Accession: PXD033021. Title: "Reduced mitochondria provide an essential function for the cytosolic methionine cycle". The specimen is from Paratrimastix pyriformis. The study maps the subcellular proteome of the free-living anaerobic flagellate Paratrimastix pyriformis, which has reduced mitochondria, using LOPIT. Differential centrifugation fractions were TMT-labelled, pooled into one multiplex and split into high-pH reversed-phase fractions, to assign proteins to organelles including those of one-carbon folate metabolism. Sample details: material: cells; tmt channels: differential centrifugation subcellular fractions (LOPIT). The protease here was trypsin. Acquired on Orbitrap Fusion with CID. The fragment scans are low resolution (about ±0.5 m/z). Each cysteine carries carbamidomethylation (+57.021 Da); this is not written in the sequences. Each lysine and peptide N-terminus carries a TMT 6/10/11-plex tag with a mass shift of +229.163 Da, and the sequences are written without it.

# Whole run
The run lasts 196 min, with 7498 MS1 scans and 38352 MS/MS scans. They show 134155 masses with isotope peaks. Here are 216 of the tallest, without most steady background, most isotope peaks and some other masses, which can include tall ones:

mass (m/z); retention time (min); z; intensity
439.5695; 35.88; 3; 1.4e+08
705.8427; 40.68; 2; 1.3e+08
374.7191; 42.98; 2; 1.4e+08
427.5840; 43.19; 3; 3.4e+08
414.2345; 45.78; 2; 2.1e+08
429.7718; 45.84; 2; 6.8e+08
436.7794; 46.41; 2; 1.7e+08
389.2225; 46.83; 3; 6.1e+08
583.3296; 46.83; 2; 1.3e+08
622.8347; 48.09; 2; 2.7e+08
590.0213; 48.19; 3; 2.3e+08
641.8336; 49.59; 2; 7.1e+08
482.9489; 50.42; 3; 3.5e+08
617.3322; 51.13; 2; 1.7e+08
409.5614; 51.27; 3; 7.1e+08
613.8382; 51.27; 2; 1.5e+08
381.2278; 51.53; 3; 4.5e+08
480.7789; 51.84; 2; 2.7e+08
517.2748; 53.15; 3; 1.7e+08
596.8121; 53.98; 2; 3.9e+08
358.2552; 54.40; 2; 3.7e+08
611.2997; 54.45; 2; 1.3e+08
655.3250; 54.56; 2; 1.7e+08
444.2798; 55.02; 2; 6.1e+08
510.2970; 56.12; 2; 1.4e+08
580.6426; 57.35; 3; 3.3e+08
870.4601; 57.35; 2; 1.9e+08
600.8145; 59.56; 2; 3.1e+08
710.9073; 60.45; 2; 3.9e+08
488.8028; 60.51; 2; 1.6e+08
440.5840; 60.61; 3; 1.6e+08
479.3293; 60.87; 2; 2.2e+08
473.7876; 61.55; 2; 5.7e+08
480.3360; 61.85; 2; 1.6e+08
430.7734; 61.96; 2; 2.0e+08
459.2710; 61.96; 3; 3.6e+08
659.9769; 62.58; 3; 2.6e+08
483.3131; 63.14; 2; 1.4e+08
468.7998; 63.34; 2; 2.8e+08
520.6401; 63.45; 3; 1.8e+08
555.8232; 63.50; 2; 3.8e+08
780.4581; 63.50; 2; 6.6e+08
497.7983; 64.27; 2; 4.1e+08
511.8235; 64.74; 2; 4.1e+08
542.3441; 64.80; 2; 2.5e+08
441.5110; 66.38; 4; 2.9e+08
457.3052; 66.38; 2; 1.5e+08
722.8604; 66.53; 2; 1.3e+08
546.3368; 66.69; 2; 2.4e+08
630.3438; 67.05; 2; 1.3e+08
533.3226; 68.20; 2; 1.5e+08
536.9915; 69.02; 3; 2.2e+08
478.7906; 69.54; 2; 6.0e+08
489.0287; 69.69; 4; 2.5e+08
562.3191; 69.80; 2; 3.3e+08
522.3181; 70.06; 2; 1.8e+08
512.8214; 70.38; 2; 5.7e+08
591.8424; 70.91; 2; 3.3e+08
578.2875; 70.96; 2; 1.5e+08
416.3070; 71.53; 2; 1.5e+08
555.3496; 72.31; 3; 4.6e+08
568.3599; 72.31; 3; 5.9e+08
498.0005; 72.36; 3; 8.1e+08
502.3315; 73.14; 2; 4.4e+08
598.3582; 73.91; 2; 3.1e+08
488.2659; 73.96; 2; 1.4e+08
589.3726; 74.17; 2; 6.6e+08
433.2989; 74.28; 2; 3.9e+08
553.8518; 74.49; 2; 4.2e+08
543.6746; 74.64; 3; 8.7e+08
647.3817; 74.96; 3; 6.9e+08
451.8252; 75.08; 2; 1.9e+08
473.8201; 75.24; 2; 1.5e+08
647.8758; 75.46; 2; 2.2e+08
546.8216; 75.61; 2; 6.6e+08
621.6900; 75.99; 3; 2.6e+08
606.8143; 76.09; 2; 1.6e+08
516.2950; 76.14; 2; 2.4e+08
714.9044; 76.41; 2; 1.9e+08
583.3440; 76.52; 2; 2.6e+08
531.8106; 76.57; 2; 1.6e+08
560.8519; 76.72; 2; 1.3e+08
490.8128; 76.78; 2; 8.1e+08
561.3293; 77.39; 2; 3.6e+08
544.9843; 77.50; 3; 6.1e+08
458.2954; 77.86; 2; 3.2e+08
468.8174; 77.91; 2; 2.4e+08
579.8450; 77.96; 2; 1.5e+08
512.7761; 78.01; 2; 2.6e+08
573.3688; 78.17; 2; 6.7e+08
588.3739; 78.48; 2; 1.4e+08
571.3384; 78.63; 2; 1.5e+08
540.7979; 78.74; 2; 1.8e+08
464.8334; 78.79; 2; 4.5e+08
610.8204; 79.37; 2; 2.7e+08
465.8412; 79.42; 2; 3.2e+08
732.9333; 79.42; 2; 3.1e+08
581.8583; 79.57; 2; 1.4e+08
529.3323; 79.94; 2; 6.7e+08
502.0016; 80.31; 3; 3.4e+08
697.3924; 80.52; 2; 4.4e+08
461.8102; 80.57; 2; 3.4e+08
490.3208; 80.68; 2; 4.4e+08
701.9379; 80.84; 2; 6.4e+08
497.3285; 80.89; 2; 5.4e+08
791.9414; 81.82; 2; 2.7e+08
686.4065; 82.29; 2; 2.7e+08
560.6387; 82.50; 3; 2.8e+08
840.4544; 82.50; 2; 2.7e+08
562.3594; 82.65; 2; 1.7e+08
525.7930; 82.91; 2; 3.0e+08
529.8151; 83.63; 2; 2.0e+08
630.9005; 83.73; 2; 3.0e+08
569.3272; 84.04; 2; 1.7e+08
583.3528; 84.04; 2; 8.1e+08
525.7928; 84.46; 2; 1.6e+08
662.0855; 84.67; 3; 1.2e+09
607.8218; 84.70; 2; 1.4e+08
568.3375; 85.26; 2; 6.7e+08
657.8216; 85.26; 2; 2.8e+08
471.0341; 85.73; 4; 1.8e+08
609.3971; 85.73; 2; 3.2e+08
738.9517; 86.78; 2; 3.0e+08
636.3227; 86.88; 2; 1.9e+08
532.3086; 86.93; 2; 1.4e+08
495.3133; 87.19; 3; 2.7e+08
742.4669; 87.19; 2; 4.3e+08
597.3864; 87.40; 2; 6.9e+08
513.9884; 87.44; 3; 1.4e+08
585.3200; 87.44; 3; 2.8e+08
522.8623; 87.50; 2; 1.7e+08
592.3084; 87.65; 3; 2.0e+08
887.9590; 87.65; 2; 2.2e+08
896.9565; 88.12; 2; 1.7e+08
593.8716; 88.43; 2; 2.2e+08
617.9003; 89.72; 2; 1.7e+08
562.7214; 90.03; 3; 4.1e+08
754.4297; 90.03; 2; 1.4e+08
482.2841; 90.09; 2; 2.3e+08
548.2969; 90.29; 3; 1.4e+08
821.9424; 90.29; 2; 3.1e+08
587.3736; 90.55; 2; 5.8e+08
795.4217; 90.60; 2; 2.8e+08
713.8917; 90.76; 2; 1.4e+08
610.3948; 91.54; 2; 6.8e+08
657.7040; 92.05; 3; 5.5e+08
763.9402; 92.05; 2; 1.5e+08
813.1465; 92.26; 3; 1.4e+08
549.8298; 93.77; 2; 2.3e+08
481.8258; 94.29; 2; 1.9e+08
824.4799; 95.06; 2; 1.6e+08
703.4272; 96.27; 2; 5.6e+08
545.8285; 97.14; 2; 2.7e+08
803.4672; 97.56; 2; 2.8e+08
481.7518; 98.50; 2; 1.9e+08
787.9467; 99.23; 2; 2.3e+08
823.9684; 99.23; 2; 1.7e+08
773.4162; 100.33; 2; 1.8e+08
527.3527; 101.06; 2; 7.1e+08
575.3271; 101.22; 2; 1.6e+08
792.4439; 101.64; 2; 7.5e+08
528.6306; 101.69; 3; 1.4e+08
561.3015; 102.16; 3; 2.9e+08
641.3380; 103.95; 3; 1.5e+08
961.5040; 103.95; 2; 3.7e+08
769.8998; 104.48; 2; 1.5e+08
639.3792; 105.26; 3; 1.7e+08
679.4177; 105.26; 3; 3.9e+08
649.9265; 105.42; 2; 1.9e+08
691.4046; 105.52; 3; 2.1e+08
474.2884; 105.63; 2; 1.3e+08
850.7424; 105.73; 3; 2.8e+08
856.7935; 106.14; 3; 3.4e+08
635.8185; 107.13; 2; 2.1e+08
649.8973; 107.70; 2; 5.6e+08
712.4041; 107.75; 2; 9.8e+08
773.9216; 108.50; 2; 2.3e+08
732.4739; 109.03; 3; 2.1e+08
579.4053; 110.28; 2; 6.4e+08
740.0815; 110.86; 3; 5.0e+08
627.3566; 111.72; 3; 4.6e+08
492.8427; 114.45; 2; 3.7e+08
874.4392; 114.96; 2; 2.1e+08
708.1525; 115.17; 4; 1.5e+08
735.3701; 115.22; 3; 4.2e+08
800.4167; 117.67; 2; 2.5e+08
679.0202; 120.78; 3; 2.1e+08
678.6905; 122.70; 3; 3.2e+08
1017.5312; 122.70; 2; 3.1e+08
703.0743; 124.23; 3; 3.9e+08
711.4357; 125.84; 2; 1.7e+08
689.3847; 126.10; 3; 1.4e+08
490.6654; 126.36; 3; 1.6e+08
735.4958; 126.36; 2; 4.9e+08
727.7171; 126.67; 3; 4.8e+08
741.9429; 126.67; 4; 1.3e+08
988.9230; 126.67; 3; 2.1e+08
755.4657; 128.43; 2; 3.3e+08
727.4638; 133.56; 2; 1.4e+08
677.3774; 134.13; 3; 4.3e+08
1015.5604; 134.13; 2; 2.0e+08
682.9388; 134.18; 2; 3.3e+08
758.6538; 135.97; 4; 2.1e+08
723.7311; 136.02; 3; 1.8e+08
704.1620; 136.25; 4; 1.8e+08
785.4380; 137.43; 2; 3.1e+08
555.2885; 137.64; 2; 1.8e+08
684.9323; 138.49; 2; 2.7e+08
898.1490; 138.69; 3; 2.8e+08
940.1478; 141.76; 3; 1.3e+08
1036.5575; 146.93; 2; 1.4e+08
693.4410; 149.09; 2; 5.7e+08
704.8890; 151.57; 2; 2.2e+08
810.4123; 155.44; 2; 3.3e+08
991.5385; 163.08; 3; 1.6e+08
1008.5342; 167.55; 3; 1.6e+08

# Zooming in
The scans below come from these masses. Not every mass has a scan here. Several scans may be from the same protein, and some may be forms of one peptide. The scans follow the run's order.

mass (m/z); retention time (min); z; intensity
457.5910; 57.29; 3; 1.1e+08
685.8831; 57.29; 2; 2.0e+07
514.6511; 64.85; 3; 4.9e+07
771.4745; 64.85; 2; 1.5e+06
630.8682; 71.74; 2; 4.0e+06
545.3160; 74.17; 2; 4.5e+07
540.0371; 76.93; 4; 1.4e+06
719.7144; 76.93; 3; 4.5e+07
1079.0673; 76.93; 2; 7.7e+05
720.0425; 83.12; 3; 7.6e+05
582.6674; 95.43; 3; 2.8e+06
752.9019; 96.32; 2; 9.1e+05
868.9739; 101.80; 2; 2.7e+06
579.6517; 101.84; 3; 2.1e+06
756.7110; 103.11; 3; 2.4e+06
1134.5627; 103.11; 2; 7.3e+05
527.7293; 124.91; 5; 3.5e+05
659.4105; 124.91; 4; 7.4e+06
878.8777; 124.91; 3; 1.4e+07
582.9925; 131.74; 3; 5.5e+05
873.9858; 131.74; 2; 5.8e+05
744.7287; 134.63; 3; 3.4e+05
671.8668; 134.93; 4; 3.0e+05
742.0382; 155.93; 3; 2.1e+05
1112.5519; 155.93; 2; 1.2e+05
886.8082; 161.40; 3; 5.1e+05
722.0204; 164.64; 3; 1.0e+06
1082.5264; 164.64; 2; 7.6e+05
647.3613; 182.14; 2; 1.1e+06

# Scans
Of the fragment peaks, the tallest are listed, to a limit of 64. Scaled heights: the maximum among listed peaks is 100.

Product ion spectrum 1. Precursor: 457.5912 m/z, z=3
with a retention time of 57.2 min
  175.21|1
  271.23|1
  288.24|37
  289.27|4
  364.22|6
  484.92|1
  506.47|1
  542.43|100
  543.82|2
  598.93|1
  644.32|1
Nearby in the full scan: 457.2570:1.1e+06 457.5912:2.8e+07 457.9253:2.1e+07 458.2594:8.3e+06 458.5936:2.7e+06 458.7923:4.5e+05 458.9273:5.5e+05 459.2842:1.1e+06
Suggested sequence: RPEDIQDLR (confidence 0.99)
Protein: Pyruvate kinase (PAPYR_3216, A0ABQ8UQ29)
Marked peaks:
* 288.24 = y2
* 644.32 = y5
* 364.22 = b4^2
* 542.43 = b7^2

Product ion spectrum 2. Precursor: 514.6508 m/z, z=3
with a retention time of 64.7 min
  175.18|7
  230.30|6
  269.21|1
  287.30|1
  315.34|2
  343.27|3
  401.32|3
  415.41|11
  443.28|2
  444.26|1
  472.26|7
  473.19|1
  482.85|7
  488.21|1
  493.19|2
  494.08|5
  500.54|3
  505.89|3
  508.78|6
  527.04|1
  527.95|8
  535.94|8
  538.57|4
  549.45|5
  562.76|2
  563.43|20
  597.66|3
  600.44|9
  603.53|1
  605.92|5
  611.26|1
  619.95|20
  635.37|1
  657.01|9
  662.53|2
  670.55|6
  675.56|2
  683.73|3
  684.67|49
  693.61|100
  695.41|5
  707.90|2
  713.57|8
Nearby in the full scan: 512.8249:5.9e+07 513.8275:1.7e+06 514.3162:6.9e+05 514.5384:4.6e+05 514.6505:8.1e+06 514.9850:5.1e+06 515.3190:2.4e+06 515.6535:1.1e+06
Suggested sequence: IEKPQAIER (confidence 0.98)
Protein: Pyruvate kinase (PAPYR_3216, A0ABQ8UQ29)
Marked peaks:
* 175.18 = y1
* 713.57 = y6
* 535.94 = y7^2
* 600.44 = y8^2
* 343.27 = b1
* 472.26 = b2
* 415.41 = b3^2
* 527.95 = b5^2
* 563.43 = b6^2
* 619.95 = b7^2
* 684.67 = b8^2
* 695.41 = y6-18
* 473.19 = b2 M+1

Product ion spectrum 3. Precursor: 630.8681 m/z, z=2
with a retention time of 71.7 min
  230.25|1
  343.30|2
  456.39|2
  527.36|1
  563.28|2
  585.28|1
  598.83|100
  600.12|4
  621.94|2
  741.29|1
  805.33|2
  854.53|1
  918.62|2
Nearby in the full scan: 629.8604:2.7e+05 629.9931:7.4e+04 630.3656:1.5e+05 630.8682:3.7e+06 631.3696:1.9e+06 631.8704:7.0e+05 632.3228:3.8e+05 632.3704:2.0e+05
Suggested sequence: LIAAGM(ox)NVAR (confidence 0.90)
Protein: Pyruvate kinase (PAPYR_3216, A0ABQ8UQ29)
Marked peaks:
* 805.33 = y8
* 918.62 = y9
* 343.30 = b1
* 456.39 = b2
* 598.83 = b4
* 621.94 = parent-18^2

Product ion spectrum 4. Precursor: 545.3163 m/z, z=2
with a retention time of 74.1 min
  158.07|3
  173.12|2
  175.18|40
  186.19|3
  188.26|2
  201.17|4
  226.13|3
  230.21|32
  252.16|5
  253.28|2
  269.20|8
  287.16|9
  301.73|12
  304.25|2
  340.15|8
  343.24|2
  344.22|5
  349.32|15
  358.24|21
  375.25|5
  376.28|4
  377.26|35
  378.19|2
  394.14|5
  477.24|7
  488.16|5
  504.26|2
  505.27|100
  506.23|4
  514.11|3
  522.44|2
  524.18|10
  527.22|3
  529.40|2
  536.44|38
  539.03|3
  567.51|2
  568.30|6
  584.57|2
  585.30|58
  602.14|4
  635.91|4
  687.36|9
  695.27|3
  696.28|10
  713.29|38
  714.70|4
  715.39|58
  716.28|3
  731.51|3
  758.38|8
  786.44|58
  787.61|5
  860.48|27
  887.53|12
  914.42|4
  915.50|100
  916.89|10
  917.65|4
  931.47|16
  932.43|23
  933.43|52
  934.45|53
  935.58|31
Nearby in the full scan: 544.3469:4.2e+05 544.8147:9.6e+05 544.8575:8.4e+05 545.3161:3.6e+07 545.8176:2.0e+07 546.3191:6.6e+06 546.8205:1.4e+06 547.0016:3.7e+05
Suggested sequence: FQPLAER (confidence 0.99)
Protein: Pyruvate kinase (PAPYR_3216, A0ABQ8UQ29)
Marked peaks:
* 175.18 = y1
* 304.25 = y2
* 375.25 = y3
* 585.30 = y5
* 713.29 = y6
* 377.26 = b1
* 505.27 = b2
* 715.39 = b4
* 786.44 = b5
* 915.50 = b6
* 158.07 = y1-17
* 287.16 = y2-17
* 358.24 = y3-17
* 568.30 = y5-17
* 695.27 = y6-18
* 696.28 = y6-17
* 349.32 = a1
* 477.24 = a2
* 687.36 = a4
* 887.53 = a6
* 536.44 = parent-18^2
* 378.19 = b1 M+1
* 506.23 = b2 M+1
* 716.28 = b4 M+1
* 787.61 = b5 M+1

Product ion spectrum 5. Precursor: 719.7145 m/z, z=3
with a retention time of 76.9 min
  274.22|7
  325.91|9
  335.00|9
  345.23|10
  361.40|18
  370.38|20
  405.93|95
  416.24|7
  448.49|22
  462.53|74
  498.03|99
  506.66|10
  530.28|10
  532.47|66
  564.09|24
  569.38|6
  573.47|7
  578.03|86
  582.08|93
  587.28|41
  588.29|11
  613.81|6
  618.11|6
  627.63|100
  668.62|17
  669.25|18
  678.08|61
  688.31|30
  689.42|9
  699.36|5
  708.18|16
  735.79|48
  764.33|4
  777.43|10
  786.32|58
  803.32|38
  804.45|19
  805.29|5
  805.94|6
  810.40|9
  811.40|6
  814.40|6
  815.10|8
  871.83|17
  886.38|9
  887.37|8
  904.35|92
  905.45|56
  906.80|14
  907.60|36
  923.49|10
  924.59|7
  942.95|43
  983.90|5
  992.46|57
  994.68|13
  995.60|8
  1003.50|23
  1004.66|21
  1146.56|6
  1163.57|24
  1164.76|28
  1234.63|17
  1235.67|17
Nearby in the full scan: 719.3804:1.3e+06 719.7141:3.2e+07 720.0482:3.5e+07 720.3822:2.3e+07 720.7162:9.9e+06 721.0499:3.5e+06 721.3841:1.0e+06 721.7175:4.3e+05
Suggested sequence: LTHSAAIACVTDTGNAAVR (confidence 0.99)
Protein: Pyruvate kinase (PAPYR_3216, A0ABQ8UQ29)
Marked peaks:
* 274.22 = y2
* 345.23 = y3
* 530.28 = y5
* 587.28 = y6
* 688.31 = y7
* 803.32 = y8
* 904.35 = y9
* 1003.50 = y10
* 1163.57 = y11
* 582.08 = y11^2
* 1234.63 = y12
* 335.00 = b4^2
* 370.38 = b5^2
* 810.40 = b6
* 405.93 = b6^2
* 923.49 = b7
* 462.53 = b7^2
* 994.68 = b8
* 498.03 = b8^2
* 578.03 = b9^2
* 627.63 = b10^2
* 678.08 = b11^2
* 735.79 = b12^2
* 814.40 = b14^2
* 871.83 = b15^2
* 906.80 = b16^2
* 942.95 = b17^2
* 992.46 = b18^2
* 886.38 = y9-18
* 1146.56 = y11-17
* 1235.67 = b10-18
* 786.32 = b13^2 or y8-17
* 588.29 = y6 M+1
* 689.42 = y7 M+1
* 804.45 = y8 M+1
* 905.45 = y9 M+1
* 995.60 = b8 M+1

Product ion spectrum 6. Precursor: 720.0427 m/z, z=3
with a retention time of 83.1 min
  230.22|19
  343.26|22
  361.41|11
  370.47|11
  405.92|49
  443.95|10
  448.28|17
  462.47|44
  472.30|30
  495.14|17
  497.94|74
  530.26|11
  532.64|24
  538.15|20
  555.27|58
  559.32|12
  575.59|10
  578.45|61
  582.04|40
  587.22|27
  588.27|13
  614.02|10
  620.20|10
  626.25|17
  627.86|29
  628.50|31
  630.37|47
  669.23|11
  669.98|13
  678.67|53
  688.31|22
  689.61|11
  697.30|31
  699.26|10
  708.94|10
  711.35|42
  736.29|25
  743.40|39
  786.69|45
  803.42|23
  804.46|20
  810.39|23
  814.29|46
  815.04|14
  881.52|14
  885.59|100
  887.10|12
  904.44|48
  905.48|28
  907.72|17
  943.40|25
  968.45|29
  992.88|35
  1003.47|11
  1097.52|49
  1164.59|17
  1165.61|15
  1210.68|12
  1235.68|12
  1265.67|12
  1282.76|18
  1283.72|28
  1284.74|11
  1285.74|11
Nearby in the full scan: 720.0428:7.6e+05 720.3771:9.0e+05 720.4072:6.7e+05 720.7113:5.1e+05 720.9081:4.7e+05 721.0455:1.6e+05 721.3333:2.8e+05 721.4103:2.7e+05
Suggested sequence: unknown

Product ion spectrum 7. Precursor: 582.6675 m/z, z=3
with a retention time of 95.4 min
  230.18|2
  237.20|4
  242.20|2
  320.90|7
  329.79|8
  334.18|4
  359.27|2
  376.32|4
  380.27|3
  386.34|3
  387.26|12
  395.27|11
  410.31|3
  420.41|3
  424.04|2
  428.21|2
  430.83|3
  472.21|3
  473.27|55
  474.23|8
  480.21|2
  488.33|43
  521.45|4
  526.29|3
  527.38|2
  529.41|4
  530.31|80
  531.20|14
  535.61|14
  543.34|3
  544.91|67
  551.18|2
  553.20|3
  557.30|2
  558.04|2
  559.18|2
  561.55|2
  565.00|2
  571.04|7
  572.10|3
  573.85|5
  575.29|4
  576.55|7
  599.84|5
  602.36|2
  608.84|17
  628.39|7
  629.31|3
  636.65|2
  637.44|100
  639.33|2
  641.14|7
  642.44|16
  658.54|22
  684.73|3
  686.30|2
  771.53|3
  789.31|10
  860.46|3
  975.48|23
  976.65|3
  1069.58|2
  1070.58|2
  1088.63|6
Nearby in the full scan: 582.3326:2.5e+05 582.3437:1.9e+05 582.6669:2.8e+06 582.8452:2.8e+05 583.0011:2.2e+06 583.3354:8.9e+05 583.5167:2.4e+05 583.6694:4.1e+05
Suggested sequence: EIAVM(ox)ADLQGPK (confidence 0.99)
Protein: Pyruvate kinase (PAPYR_3216, A0ABQ8UQ29)
Marked peaks:
* 376.32 = y1
* 473.27 = y2
* 530.31 = y3
* 658.54 = y4
* 329.79 = y4^2
* 472.21 = b2
* 543.34 = b3
* 642.44 = b4
* 789.31 = b5
* 395.27 = b5^2
* 860.46 = b6
* 430.83 = b6^2
* 975.48 = b7
* 488.33 = b7^2
* 1088.63 = b8
* 544.91 = b8^2
* 608.84 = b9^2
* 637.44 = b10^2
* 474.23 = y2 M+1
* 531.20 = y3 M+1
* 976.65 = b7 M+1

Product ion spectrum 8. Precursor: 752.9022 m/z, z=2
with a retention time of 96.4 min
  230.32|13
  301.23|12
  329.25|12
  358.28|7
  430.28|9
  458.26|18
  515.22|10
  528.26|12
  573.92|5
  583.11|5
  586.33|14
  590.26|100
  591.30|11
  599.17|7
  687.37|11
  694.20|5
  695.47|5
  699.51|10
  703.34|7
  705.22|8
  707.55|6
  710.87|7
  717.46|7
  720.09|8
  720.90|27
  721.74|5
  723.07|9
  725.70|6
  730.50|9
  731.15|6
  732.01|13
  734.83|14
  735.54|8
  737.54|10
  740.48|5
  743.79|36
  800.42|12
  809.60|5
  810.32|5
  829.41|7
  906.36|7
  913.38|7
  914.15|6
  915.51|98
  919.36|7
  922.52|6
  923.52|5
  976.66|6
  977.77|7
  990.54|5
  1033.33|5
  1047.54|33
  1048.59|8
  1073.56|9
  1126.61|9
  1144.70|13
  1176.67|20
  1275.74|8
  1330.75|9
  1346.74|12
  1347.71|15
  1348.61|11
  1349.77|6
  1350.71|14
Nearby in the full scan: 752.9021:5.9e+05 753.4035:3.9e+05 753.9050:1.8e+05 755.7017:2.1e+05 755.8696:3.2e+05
Suggested sequence: VEGATLDASAWR (confidence 0.99)
Protein: Maltase (PAPYR_2103, A0ABQ8UQU4)
Marked peaks:
* 590.26 = y5
* 705.22 = y6
* 919.36 = y8
* 990.54 = y9
* 1047.54 = y10
* 1176.67 = y11
* 329.25 = b1
* 458.26 = b2
* 515.22 = b3
* 586.33 = b4
* 687.37 = b5
* 800.42 = b6
* 915.51 = b7
* 1073.56 = b9
* 1144.70 = b10
* 1330.75 = b11
* 1126.61 = b10-18
* 301.23 = a1
* 430.28 = a2
* 743.79 = parent-18^2
* 591.30 = y5 M+1
* 1048.59 = y10 M+1

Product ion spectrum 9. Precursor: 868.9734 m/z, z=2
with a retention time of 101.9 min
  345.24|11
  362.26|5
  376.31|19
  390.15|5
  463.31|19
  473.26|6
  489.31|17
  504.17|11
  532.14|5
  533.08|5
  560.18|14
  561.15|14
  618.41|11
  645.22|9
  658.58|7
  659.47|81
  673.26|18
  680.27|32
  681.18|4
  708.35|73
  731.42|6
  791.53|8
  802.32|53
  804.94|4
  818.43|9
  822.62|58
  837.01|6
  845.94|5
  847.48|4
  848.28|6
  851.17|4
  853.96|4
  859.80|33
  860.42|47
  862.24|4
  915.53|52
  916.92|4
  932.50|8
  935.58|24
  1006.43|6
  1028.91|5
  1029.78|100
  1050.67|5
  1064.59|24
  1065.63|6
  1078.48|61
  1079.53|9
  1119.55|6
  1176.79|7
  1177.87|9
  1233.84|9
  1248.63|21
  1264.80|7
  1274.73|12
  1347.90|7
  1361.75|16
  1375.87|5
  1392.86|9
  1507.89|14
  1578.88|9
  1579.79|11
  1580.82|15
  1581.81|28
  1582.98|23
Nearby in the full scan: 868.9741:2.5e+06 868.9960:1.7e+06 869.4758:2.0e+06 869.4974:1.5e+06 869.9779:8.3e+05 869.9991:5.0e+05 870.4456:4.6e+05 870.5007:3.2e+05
Suggested sequence: CNGFPGGSIELK (confidence 0.99)
Protein: Pyruvate kinase (PAPYR_3216, A0ABQ8UQ29)
Marked peaks:
* 376.31 = y1
* 489.31 = y2
* 618.41 = y3
* 731.42 = y4
* 818.43 = y5
* 932.50 = y7
* 1029.78 = y8
* 1176.79 = y9
* 1233.84 = y10
* 1347.90 = y11
* 390.15 = b1
* 504.17 = b2
* 561.15 = b3
* 708.35 = b4
* 1006.43 = b8
* 1119.55 = b9
* 1248.63 = b10
* 1361.75 = b11
* 915.53 = y7-17
* 362.26 = a1
* 680.27 = a4
* 860.42 = parent-18^2

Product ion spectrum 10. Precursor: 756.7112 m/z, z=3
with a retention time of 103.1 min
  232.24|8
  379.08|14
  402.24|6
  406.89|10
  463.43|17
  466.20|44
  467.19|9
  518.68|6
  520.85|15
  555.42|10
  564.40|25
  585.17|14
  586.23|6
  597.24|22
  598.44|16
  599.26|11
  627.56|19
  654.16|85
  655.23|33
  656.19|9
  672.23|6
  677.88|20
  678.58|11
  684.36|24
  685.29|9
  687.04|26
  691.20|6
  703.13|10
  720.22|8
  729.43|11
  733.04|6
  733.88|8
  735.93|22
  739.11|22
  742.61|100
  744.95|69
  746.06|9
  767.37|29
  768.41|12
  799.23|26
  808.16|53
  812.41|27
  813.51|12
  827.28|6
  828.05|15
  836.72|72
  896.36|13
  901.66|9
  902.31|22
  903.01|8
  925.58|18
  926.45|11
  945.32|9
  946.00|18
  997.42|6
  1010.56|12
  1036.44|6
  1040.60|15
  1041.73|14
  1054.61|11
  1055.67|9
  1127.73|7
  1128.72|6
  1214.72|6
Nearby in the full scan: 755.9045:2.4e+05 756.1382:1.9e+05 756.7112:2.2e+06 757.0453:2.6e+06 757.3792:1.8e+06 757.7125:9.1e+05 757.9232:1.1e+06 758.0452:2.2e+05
Suggested sequence: GLGQVQLDSSGTEIGMSM(ox)GR (confidence 0.98)
Protein: Pyruvate kinase (PAPYR_3216, A0ABQ8UQ29)
Marked peaks:
* 232.24 = y2
* 379.08 = y3
* 466.20 = y4
* 597.24 = y5
* 654.16 = y6
* 767.37 = y7
* 896.36 = y8
* 997.42 = y9
* 1054.61 = y10
* 672.23 = y13^2
* 684.36 = b5
* 812.41 = b6
* 925.58 = b7
* 1040.60 = b8
* 1127.73 = b9
* 1214.72 = b10
* 687.04 = b12^2
* 808.16 = b14^2
* 836.72 = b15^2
* 945.32 = b17^2
* 1036.44 = y10-18
* 518.68 = y10-18^2
* 627.56 = b11-18^2
* 677.88 = b12-18^2
* 742.61 = b13-18^2
* 467.19 = y4 M+1
* 655.23 = y6 M+1
* 685.29 = b5 M+1
* 768.41 = y7 M+1
* 813.51 = b6 M+1
* 926.45 = b7 M+1
* 1055.67 = y10 M+1

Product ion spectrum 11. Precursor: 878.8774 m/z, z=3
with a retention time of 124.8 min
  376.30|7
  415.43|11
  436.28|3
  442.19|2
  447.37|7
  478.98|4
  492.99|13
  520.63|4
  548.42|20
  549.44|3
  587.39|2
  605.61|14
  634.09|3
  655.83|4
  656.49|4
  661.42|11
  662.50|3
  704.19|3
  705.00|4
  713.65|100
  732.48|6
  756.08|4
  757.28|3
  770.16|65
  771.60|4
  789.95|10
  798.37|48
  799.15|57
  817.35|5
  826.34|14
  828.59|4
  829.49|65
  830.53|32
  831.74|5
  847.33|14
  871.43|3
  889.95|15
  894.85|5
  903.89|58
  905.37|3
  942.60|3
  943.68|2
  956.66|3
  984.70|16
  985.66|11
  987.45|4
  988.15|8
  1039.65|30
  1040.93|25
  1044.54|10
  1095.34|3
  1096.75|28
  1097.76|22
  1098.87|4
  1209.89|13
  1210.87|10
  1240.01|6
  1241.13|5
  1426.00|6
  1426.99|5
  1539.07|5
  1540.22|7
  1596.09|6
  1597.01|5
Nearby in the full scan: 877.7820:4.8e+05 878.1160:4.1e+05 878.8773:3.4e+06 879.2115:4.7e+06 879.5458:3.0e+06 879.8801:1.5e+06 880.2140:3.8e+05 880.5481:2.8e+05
Suggested sequence: KGINLPQTDLGPLPALTAK (confidence 0.99)
Protein: Pyruvate kinase (PAPYR_3216, A0ABQ8UQ29)
Marked peaks:
* 376.30 = y1
* 447.37 = y2
* 548.42 = y3
* 661.42 = y4
* 732.48 = y5
* 829.49 = y6
* 415.43 = y6^2
* 942.60 = y7
* 1039.65 = y8
* 520.63 = y8^2
* 1096.75 = y9
* 826.34 = y14^2
* 587.39 = b1
* 871.43 = b4
* 436.28 = b4^2
* 984.70 = b5
* 492.99 = b5^2
* 1539.07 = b10
* 770.16 = b10^2
* 1596.09 = b11
* 798.37 = b11^2
* 847.33 = b12^2
* 903.89 = b13^2
* 1044.54 = b16^2
* 605.61 = y10^2 or b7^2
* 713.65 = y12^2 or b9^2
* 789.95 = b11-18^2 or b11-17^2
* 1209.89 = y10 or b7
* 549.44 = y3 M+1
* 662.50 = y4 M+1
* 830.53 = y6 M+1
* 985.66 = b5 M+1
* 1097.76 = y9 M+1
* 1597.01 = b11 M+1

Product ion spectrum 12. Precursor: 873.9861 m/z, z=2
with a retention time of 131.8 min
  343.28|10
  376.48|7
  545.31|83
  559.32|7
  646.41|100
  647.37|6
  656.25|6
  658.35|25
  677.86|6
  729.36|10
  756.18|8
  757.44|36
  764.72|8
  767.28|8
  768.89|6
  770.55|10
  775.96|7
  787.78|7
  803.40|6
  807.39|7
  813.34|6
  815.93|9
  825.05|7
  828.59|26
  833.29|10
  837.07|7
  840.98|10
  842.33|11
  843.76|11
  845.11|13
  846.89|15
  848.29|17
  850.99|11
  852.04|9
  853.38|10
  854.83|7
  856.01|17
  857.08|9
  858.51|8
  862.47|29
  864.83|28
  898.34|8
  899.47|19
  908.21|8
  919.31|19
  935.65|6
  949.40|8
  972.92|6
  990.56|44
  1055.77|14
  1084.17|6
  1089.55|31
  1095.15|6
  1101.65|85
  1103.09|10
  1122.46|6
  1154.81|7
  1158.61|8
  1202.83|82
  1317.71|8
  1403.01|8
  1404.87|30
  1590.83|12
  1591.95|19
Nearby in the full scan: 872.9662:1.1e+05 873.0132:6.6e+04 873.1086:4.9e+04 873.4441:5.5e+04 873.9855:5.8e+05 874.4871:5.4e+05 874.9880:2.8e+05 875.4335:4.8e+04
Suggested sequence: LSDIVAASDGIMVAR (confidence 0.99)
Protein: Pyruvate kinase (PAPYR_3216, A0ABQ8UQ29)
Marked peaks:
* 646.41 = y6
* 848.29 = y8
* 919.31 = y9
* 990.56 = y10
* 1089.55 = y11
* 1202.83 = y12
* 1317.71 = y13
* 1404.87 = y14
* 343.28 = b1
* 545.31 = b3
* 658.35 = b4
* 757.44 = b5
* 828.59 = b6
* 899.47 = b7
* 1101.65 = b9
* 1158.61 = b10
* 729.36 = a5
* 864.83 = parent-18^2
* 647.37 = y6 M+1

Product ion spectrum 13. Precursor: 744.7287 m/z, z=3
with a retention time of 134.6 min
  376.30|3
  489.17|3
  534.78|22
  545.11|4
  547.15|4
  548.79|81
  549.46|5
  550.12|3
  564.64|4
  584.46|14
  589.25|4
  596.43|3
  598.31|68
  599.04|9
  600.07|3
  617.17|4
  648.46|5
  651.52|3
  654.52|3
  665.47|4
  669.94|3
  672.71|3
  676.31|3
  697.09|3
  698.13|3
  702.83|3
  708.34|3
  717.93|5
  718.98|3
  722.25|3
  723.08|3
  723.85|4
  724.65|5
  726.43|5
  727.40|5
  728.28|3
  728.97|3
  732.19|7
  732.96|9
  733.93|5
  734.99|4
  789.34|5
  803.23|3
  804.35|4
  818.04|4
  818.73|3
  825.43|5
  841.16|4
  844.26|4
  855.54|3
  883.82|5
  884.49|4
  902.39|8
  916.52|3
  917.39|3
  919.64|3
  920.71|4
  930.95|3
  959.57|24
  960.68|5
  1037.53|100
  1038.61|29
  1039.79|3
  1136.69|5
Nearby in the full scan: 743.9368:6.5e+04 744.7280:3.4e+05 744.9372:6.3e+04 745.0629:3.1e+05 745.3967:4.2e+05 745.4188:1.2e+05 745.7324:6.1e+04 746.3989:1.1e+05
Suggested sequence: VSEMLLGHVPDGFTFTPR (confidence 0.95)
Protein: tRNA-dihydrouridine(47) synthase [NAD(P)(+)] (PAPYR_9783, A0ABQ8UD54)
Marked peaks:
* 825.43 = y7
* 1037.53 = y9
* 1136.69 = y10
* 676.31 = b4
* 789.34 = b5
* 902.39 = b6
* 959.57 = b7
* 548.79 = b8^2
* 598.31 = b9^2
* 732.96 = b12^2
* 960.68 = b7 M+1
* 1038.61 = y9 M+1

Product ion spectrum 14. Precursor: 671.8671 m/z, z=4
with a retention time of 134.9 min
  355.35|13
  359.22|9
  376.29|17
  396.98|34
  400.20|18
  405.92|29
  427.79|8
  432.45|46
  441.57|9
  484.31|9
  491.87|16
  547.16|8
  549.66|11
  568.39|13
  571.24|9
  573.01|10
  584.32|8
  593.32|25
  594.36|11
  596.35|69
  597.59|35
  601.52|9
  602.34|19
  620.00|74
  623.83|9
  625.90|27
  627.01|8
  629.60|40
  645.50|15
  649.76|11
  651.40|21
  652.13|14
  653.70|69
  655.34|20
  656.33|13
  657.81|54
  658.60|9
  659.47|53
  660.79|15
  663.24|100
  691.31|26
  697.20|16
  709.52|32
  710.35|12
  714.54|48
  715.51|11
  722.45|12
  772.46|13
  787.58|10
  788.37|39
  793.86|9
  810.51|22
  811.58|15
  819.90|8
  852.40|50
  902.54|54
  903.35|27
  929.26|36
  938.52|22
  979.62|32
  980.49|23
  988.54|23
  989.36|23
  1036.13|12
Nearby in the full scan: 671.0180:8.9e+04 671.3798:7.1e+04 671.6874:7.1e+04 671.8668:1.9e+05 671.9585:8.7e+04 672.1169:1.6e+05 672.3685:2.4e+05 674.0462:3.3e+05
Suggested sequence: GIPVITATQM(ox)LESMINNPRPTR (confidence 0.99)
Protein: Pyruvate kinase (PAPYR_3216, A0ABQ8UQ29)
Marked peaks:
* 657.81 = y11^2
* 714.54 = y12^2
* 788.37 = y13^2
* 852.40 = y14^2
* 902.54 = y15^2
* 988.54 = y17^2
* 659.47 = y17^3
* 697.20 = y18^3
* 400.20 = b2
* 596.35 = b4
* 709.52 = b5
* 810.51 = b6
* 793.86 = b13^2
* 584.32 = y10-18^2
* 568.39 = a4 or y14^3
* 710.35 = b5 M+1
* 811.58 = b6 M+1

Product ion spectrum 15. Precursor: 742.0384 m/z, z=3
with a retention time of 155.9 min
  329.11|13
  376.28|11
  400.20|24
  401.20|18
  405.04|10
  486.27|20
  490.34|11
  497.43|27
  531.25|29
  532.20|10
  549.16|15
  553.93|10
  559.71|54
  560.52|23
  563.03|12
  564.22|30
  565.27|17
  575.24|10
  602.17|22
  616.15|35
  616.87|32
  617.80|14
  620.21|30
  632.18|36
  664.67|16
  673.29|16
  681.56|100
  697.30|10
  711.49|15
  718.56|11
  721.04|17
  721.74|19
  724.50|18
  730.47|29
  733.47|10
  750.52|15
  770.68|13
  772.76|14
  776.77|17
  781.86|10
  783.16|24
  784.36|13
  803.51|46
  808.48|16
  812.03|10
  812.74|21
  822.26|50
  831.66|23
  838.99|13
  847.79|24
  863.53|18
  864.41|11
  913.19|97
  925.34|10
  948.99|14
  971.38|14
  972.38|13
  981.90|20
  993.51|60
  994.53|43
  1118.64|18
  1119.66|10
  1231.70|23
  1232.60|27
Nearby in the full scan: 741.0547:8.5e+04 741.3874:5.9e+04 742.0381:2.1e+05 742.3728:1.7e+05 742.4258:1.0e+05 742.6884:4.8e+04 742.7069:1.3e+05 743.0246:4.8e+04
Suggested sequence: GAYGTEYFLPLYGYHPF (confidence 0.99)
Protein: Maltase (PAPYR_2103, A0ABQ8UQU4)
Marked peaks:
* 400.20 = y3
* 620.21 = y5
* 783.16 = y6
* 993.51 = y8
* 497.43 = y8^2
* 553.93 = y9^2
* 808.48 = b6
* 971.38 = b7
* 1118.64 = b8
* 559.71 = b8^2
* 1231.70 = b9
* 616.15 = b9^2
* 721.74 = b11^2
* 831.66 = b13^2
* 913.19 = b14^2
* 602.17 = y5-18
* 784.36 = y6 M+1
* 994.53 = y8 M+1
* 1119.66 = b8 M+1

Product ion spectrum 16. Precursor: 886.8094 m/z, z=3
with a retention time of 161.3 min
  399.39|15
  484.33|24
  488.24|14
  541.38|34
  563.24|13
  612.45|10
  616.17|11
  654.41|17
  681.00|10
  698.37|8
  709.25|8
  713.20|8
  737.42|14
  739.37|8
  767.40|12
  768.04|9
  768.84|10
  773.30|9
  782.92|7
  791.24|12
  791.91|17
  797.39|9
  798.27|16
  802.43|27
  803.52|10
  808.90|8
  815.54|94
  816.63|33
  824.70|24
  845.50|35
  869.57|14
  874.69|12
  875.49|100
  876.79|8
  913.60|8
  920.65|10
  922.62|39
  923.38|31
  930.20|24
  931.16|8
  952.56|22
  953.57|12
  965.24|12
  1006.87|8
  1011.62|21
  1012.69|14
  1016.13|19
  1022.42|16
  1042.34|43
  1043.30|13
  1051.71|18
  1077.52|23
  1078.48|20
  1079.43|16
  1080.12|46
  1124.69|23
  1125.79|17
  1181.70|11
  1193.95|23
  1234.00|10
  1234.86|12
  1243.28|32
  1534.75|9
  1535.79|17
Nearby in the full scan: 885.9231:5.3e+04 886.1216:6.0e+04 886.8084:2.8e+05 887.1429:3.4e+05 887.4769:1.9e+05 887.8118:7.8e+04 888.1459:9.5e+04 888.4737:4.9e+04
Suggested sequence: VAAGSTVPVLGN(deam)GDLFQWQDVVR (confidence 0.70); alternatively VAAGSTVPVLGNGDLFQ(deam)WQDVVR (confidence 0.05)
These differ only in where the modification sits.
Protein: tRNA-dihydrouridine(47) synthase [NAD(P)(+)] (PAPYR_9783, A0ABQ8UD54), if the peptide is right
Marked peaks under the best match:
* 488.24 = y4
* 802.43 = y6
* 1077.52 = y8
* 739.37 = y12^2
* 1534.75 = y13
* 768.04 = y13^2
* 824.70 = y14^2
* 922.62 = y16^2
* 815.54 = b7
* 1011.62 = b9
* 1124.69 = b10
* 1181.70 = b11
* 791.91 = b15^2
* 698.37 = b6-18
* 797.39 = b7-18
* 1022.42 = y18^2 or b18^2
* 803.52 = y6 M+1
* 816.63 = b7 M+1
* 1012.69 = b9 M+1
* 1125.79 = b10 M+1

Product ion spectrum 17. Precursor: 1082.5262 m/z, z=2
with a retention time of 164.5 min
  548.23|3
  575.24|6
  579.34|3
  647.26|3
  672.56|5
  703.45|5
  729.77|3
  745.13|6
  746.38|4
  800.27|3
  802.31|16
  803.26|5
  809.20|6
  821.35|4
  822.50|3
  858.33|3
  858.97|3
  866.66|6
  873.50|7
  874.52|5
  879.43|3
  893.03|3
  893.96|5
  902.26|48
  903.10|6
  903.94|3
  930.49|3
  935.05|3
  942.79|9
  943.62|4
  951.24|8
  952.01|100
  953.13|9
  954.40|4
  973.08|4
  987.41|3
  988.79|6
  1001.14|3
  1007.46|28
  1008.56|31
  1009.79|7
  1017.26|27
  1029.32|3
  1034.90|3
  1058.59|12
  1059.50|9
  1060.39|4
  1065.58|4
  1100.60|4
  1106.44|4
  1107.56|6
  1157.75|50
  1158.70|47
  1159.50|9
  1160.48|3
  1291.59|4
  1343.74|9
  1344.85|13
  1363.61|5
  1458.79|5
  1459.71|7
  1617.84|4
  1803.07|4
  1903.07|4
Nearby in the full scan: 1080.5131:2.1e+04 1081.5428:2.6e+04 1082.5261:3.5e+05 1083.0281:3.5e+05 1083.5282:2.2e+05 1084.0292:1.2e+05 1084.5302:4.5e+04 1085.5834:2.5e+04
Suggested sequence: AEASDVANAVWDGTDAVML (confidence 0.99)
Protein: Pyruvate kinase (PAPYR_3216, A0ABQ8UQ29)
Marked peaks:
* 548.23 = y5
* 821.35 = y8
* 1007.46 = y9
* 1291.59 = y12
* 703.45 = b5
* 802.31 = b6
* 873.50 = b7
* 987.41 = b8
* 1058.59 = b9
* 1157.75 = b10
* 1343.74 = b11
* 1458.79 = b12
* 803.26 = b6 M+1
* 874.52 = b7 M+1
* 1059.50 = b9 M+1
* 1158.70 = b10 M+1

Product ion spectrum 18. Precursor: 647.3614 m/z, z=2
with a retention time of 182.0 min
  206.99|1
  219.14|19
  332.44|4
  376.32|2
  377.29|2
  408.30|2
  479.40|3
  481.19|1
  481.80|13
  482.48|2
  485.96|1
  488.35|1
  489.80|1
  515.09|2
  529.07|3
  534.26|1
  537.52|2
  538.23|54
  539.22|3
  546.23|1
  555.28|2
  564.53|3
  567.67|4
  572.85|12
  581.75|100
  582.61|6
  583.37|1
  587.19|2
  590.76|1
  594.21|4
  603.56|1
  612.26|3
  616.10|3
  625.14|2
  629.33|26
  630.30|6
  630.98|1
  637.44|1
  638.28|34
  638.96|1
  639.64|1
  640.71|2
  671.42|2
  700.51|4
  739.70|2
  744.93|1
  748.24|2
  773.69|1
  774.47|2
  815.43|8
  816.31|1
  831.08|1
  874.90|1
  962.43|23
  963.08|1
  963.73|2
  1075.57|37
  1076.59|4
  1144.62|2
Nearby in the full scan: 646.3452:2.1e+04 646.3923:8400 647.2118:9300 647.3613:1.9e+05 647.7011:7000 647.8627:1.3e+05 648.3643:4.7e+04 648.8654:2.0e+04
Suggested sequence: ELDIDFLSL (confidence 0.99)
Protein: Pyruvate kinase (PAPYR_3216, A0ABQ8UQ29)
Marked peaks:
* 219.14 = y2
* 332.44 = y3
* 479.40 = y4
* 594.21 = y5
* 587.19 = b3
* 700.51 = b4
* 815.43 = b5
* 962.43 = b6
* 1075.57 = b7
* 1144.62 = b8-18
* 638.28 = parent-18^2
* 816.31 = b5 M+1
* 1076.59 = b7 M+1

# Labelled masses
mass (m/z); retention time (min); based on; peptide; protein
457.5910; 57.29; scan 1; RPEDIQDLR; Pyruvate kinase (A0ABQ8UQ29)
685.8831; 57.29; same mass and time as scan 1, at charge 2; RPEDIQDLR; Pyruvate kinase (A0ABQ8UQ29)
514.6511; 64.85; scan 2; IEKPQAIER; Pyruvate kinase (A0ABQ8UQ29)
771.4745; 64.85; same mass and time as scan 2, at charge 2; IEKPQAIER; Pyruvate kinase (A0ABQ8UQ29)
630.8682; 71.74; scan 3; LIAAGM(ox)NVAR; Pyruvate kinase (A0ABQ8UQ29)
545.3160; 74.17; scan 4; FQPLAER; Pyruvate kinase (A0ABQ8UQ29)
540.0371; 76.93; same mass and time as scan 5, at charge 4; LTHSAAIACVTDTGNAAVR; Pyruvate kinase (A0ABQ8UQ29)
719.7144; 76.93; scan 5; LTHSAAIACVTDTGNAAVR; Pyruvate kinase (A0ABQ8UQ29)
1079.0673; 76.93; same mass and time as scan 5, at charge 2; LTHSAAIACVTDTGNAAVR; Pyruvate kinase (A0ABQ8UQ29)
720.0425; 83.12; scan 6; no label; -
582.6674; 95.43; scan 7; EIAVM(ox)ADLQGPK; Pyruvate kinase (A0ABQ8UQ29)
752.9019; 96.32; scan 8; VEGATLDASAWR; Maltase (A0ABQ8UQU4)
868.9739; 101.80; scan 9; CNGFPGGSIELK; Pyruvate kinase (A0ABQ8UQ29)
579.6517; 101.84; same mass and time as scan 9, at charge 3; CNGFPGGSIELK; Pyruvate kinase (A0ABQ8UQ29)
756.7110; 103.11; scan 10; GLGQVQLDSSGTEIGMSM(ox)GR; Pyruvate kinase (A0ABQ8UQ29)
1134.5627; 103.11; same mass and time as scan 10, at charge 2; GLGQVQLDSSGTEIGMSM(ox)GR; Pyruvate kinase (A0ABQ8UQ29)
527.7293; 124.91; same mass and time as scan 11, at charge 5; KGINLPQTDLGPLPALTAK; Pyruvate kinase (A0ABQ8UQ29)
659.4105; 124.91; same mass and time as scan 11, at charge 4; KGINLPQTDLGPLPALTAK; Pyruvate kinase (A0ABQ8UQ29)
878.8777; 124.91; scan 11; KGINLPQTDLGPLPALTAK; Pyruvate kinase (A0ABQ8UQ29)
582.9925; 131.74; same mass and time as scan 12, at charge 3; LSDIVAASDGIMVAR; Pyruvate kinase (A0ABQ8UQ29)
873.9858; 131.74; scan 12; LSDIVAASDGIMVAR; Pyruvate kinase (A0ABQ8UQ29)
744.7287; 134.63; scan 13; VSEMLLGHVPDGFTFTPR; tRNA-dihydrouridine(47) synthase [NAD(P)(+)] (A0ABQ8UD54)
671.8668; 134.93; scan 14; GIPVITATQM(ox)LESMINNPRPTR; Pyruvate kinase (A0ABQ8UQ29)
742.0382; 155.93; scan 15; GAYGTEYFLPLYGYHPF; Maltase (A0ABQ8UQU4)
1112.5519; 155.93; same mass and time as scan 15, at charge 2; GAYGTEYFLPLYGYHPF; Maltase (A0ABQ8UQU4)
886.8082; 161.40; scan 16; VAAGSTVPVLGN(deam)GDLFQWQDVVR (uncertain); tRNA-dihydrouridine(47) synthase [NAD(P)(+)] (A0ABQ8UD54), if the peptide is right
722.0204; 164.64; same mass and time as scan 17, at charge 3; AEASDVANAVWDGTDAVML; Pyruvate kinase (A0ABQ8UQ29)
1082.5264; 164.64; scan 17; AEASDVANAVWDGTDAVML; Pyruvate kinase (A0ABQ8UQ29)
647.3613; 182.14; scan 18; ELDIDFLSL; Pyruvate kinase (A0ABQ8UQ29)

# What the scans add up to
- Scans 1, 2, 3, 4, 5, 7, 9, 10, 11, 12, 14, 17 and 18: 13 peptides of Pyruvate kinase (PAPYR_3216, A0ABQ8UQ29). These scans cover residues 24-33, 61-72, 75-86, 115-121, 161-179, 190-198, 203-211, 227-250, 277-317, 359-378 and 386-404 of its 642 residues.
- Scans 8 and 15: 2 peptides of Maltase (PAPYR_2103, A0ABQ8UQU4). These scans cover residues 180-196 and 838-849 of its 1680 residues.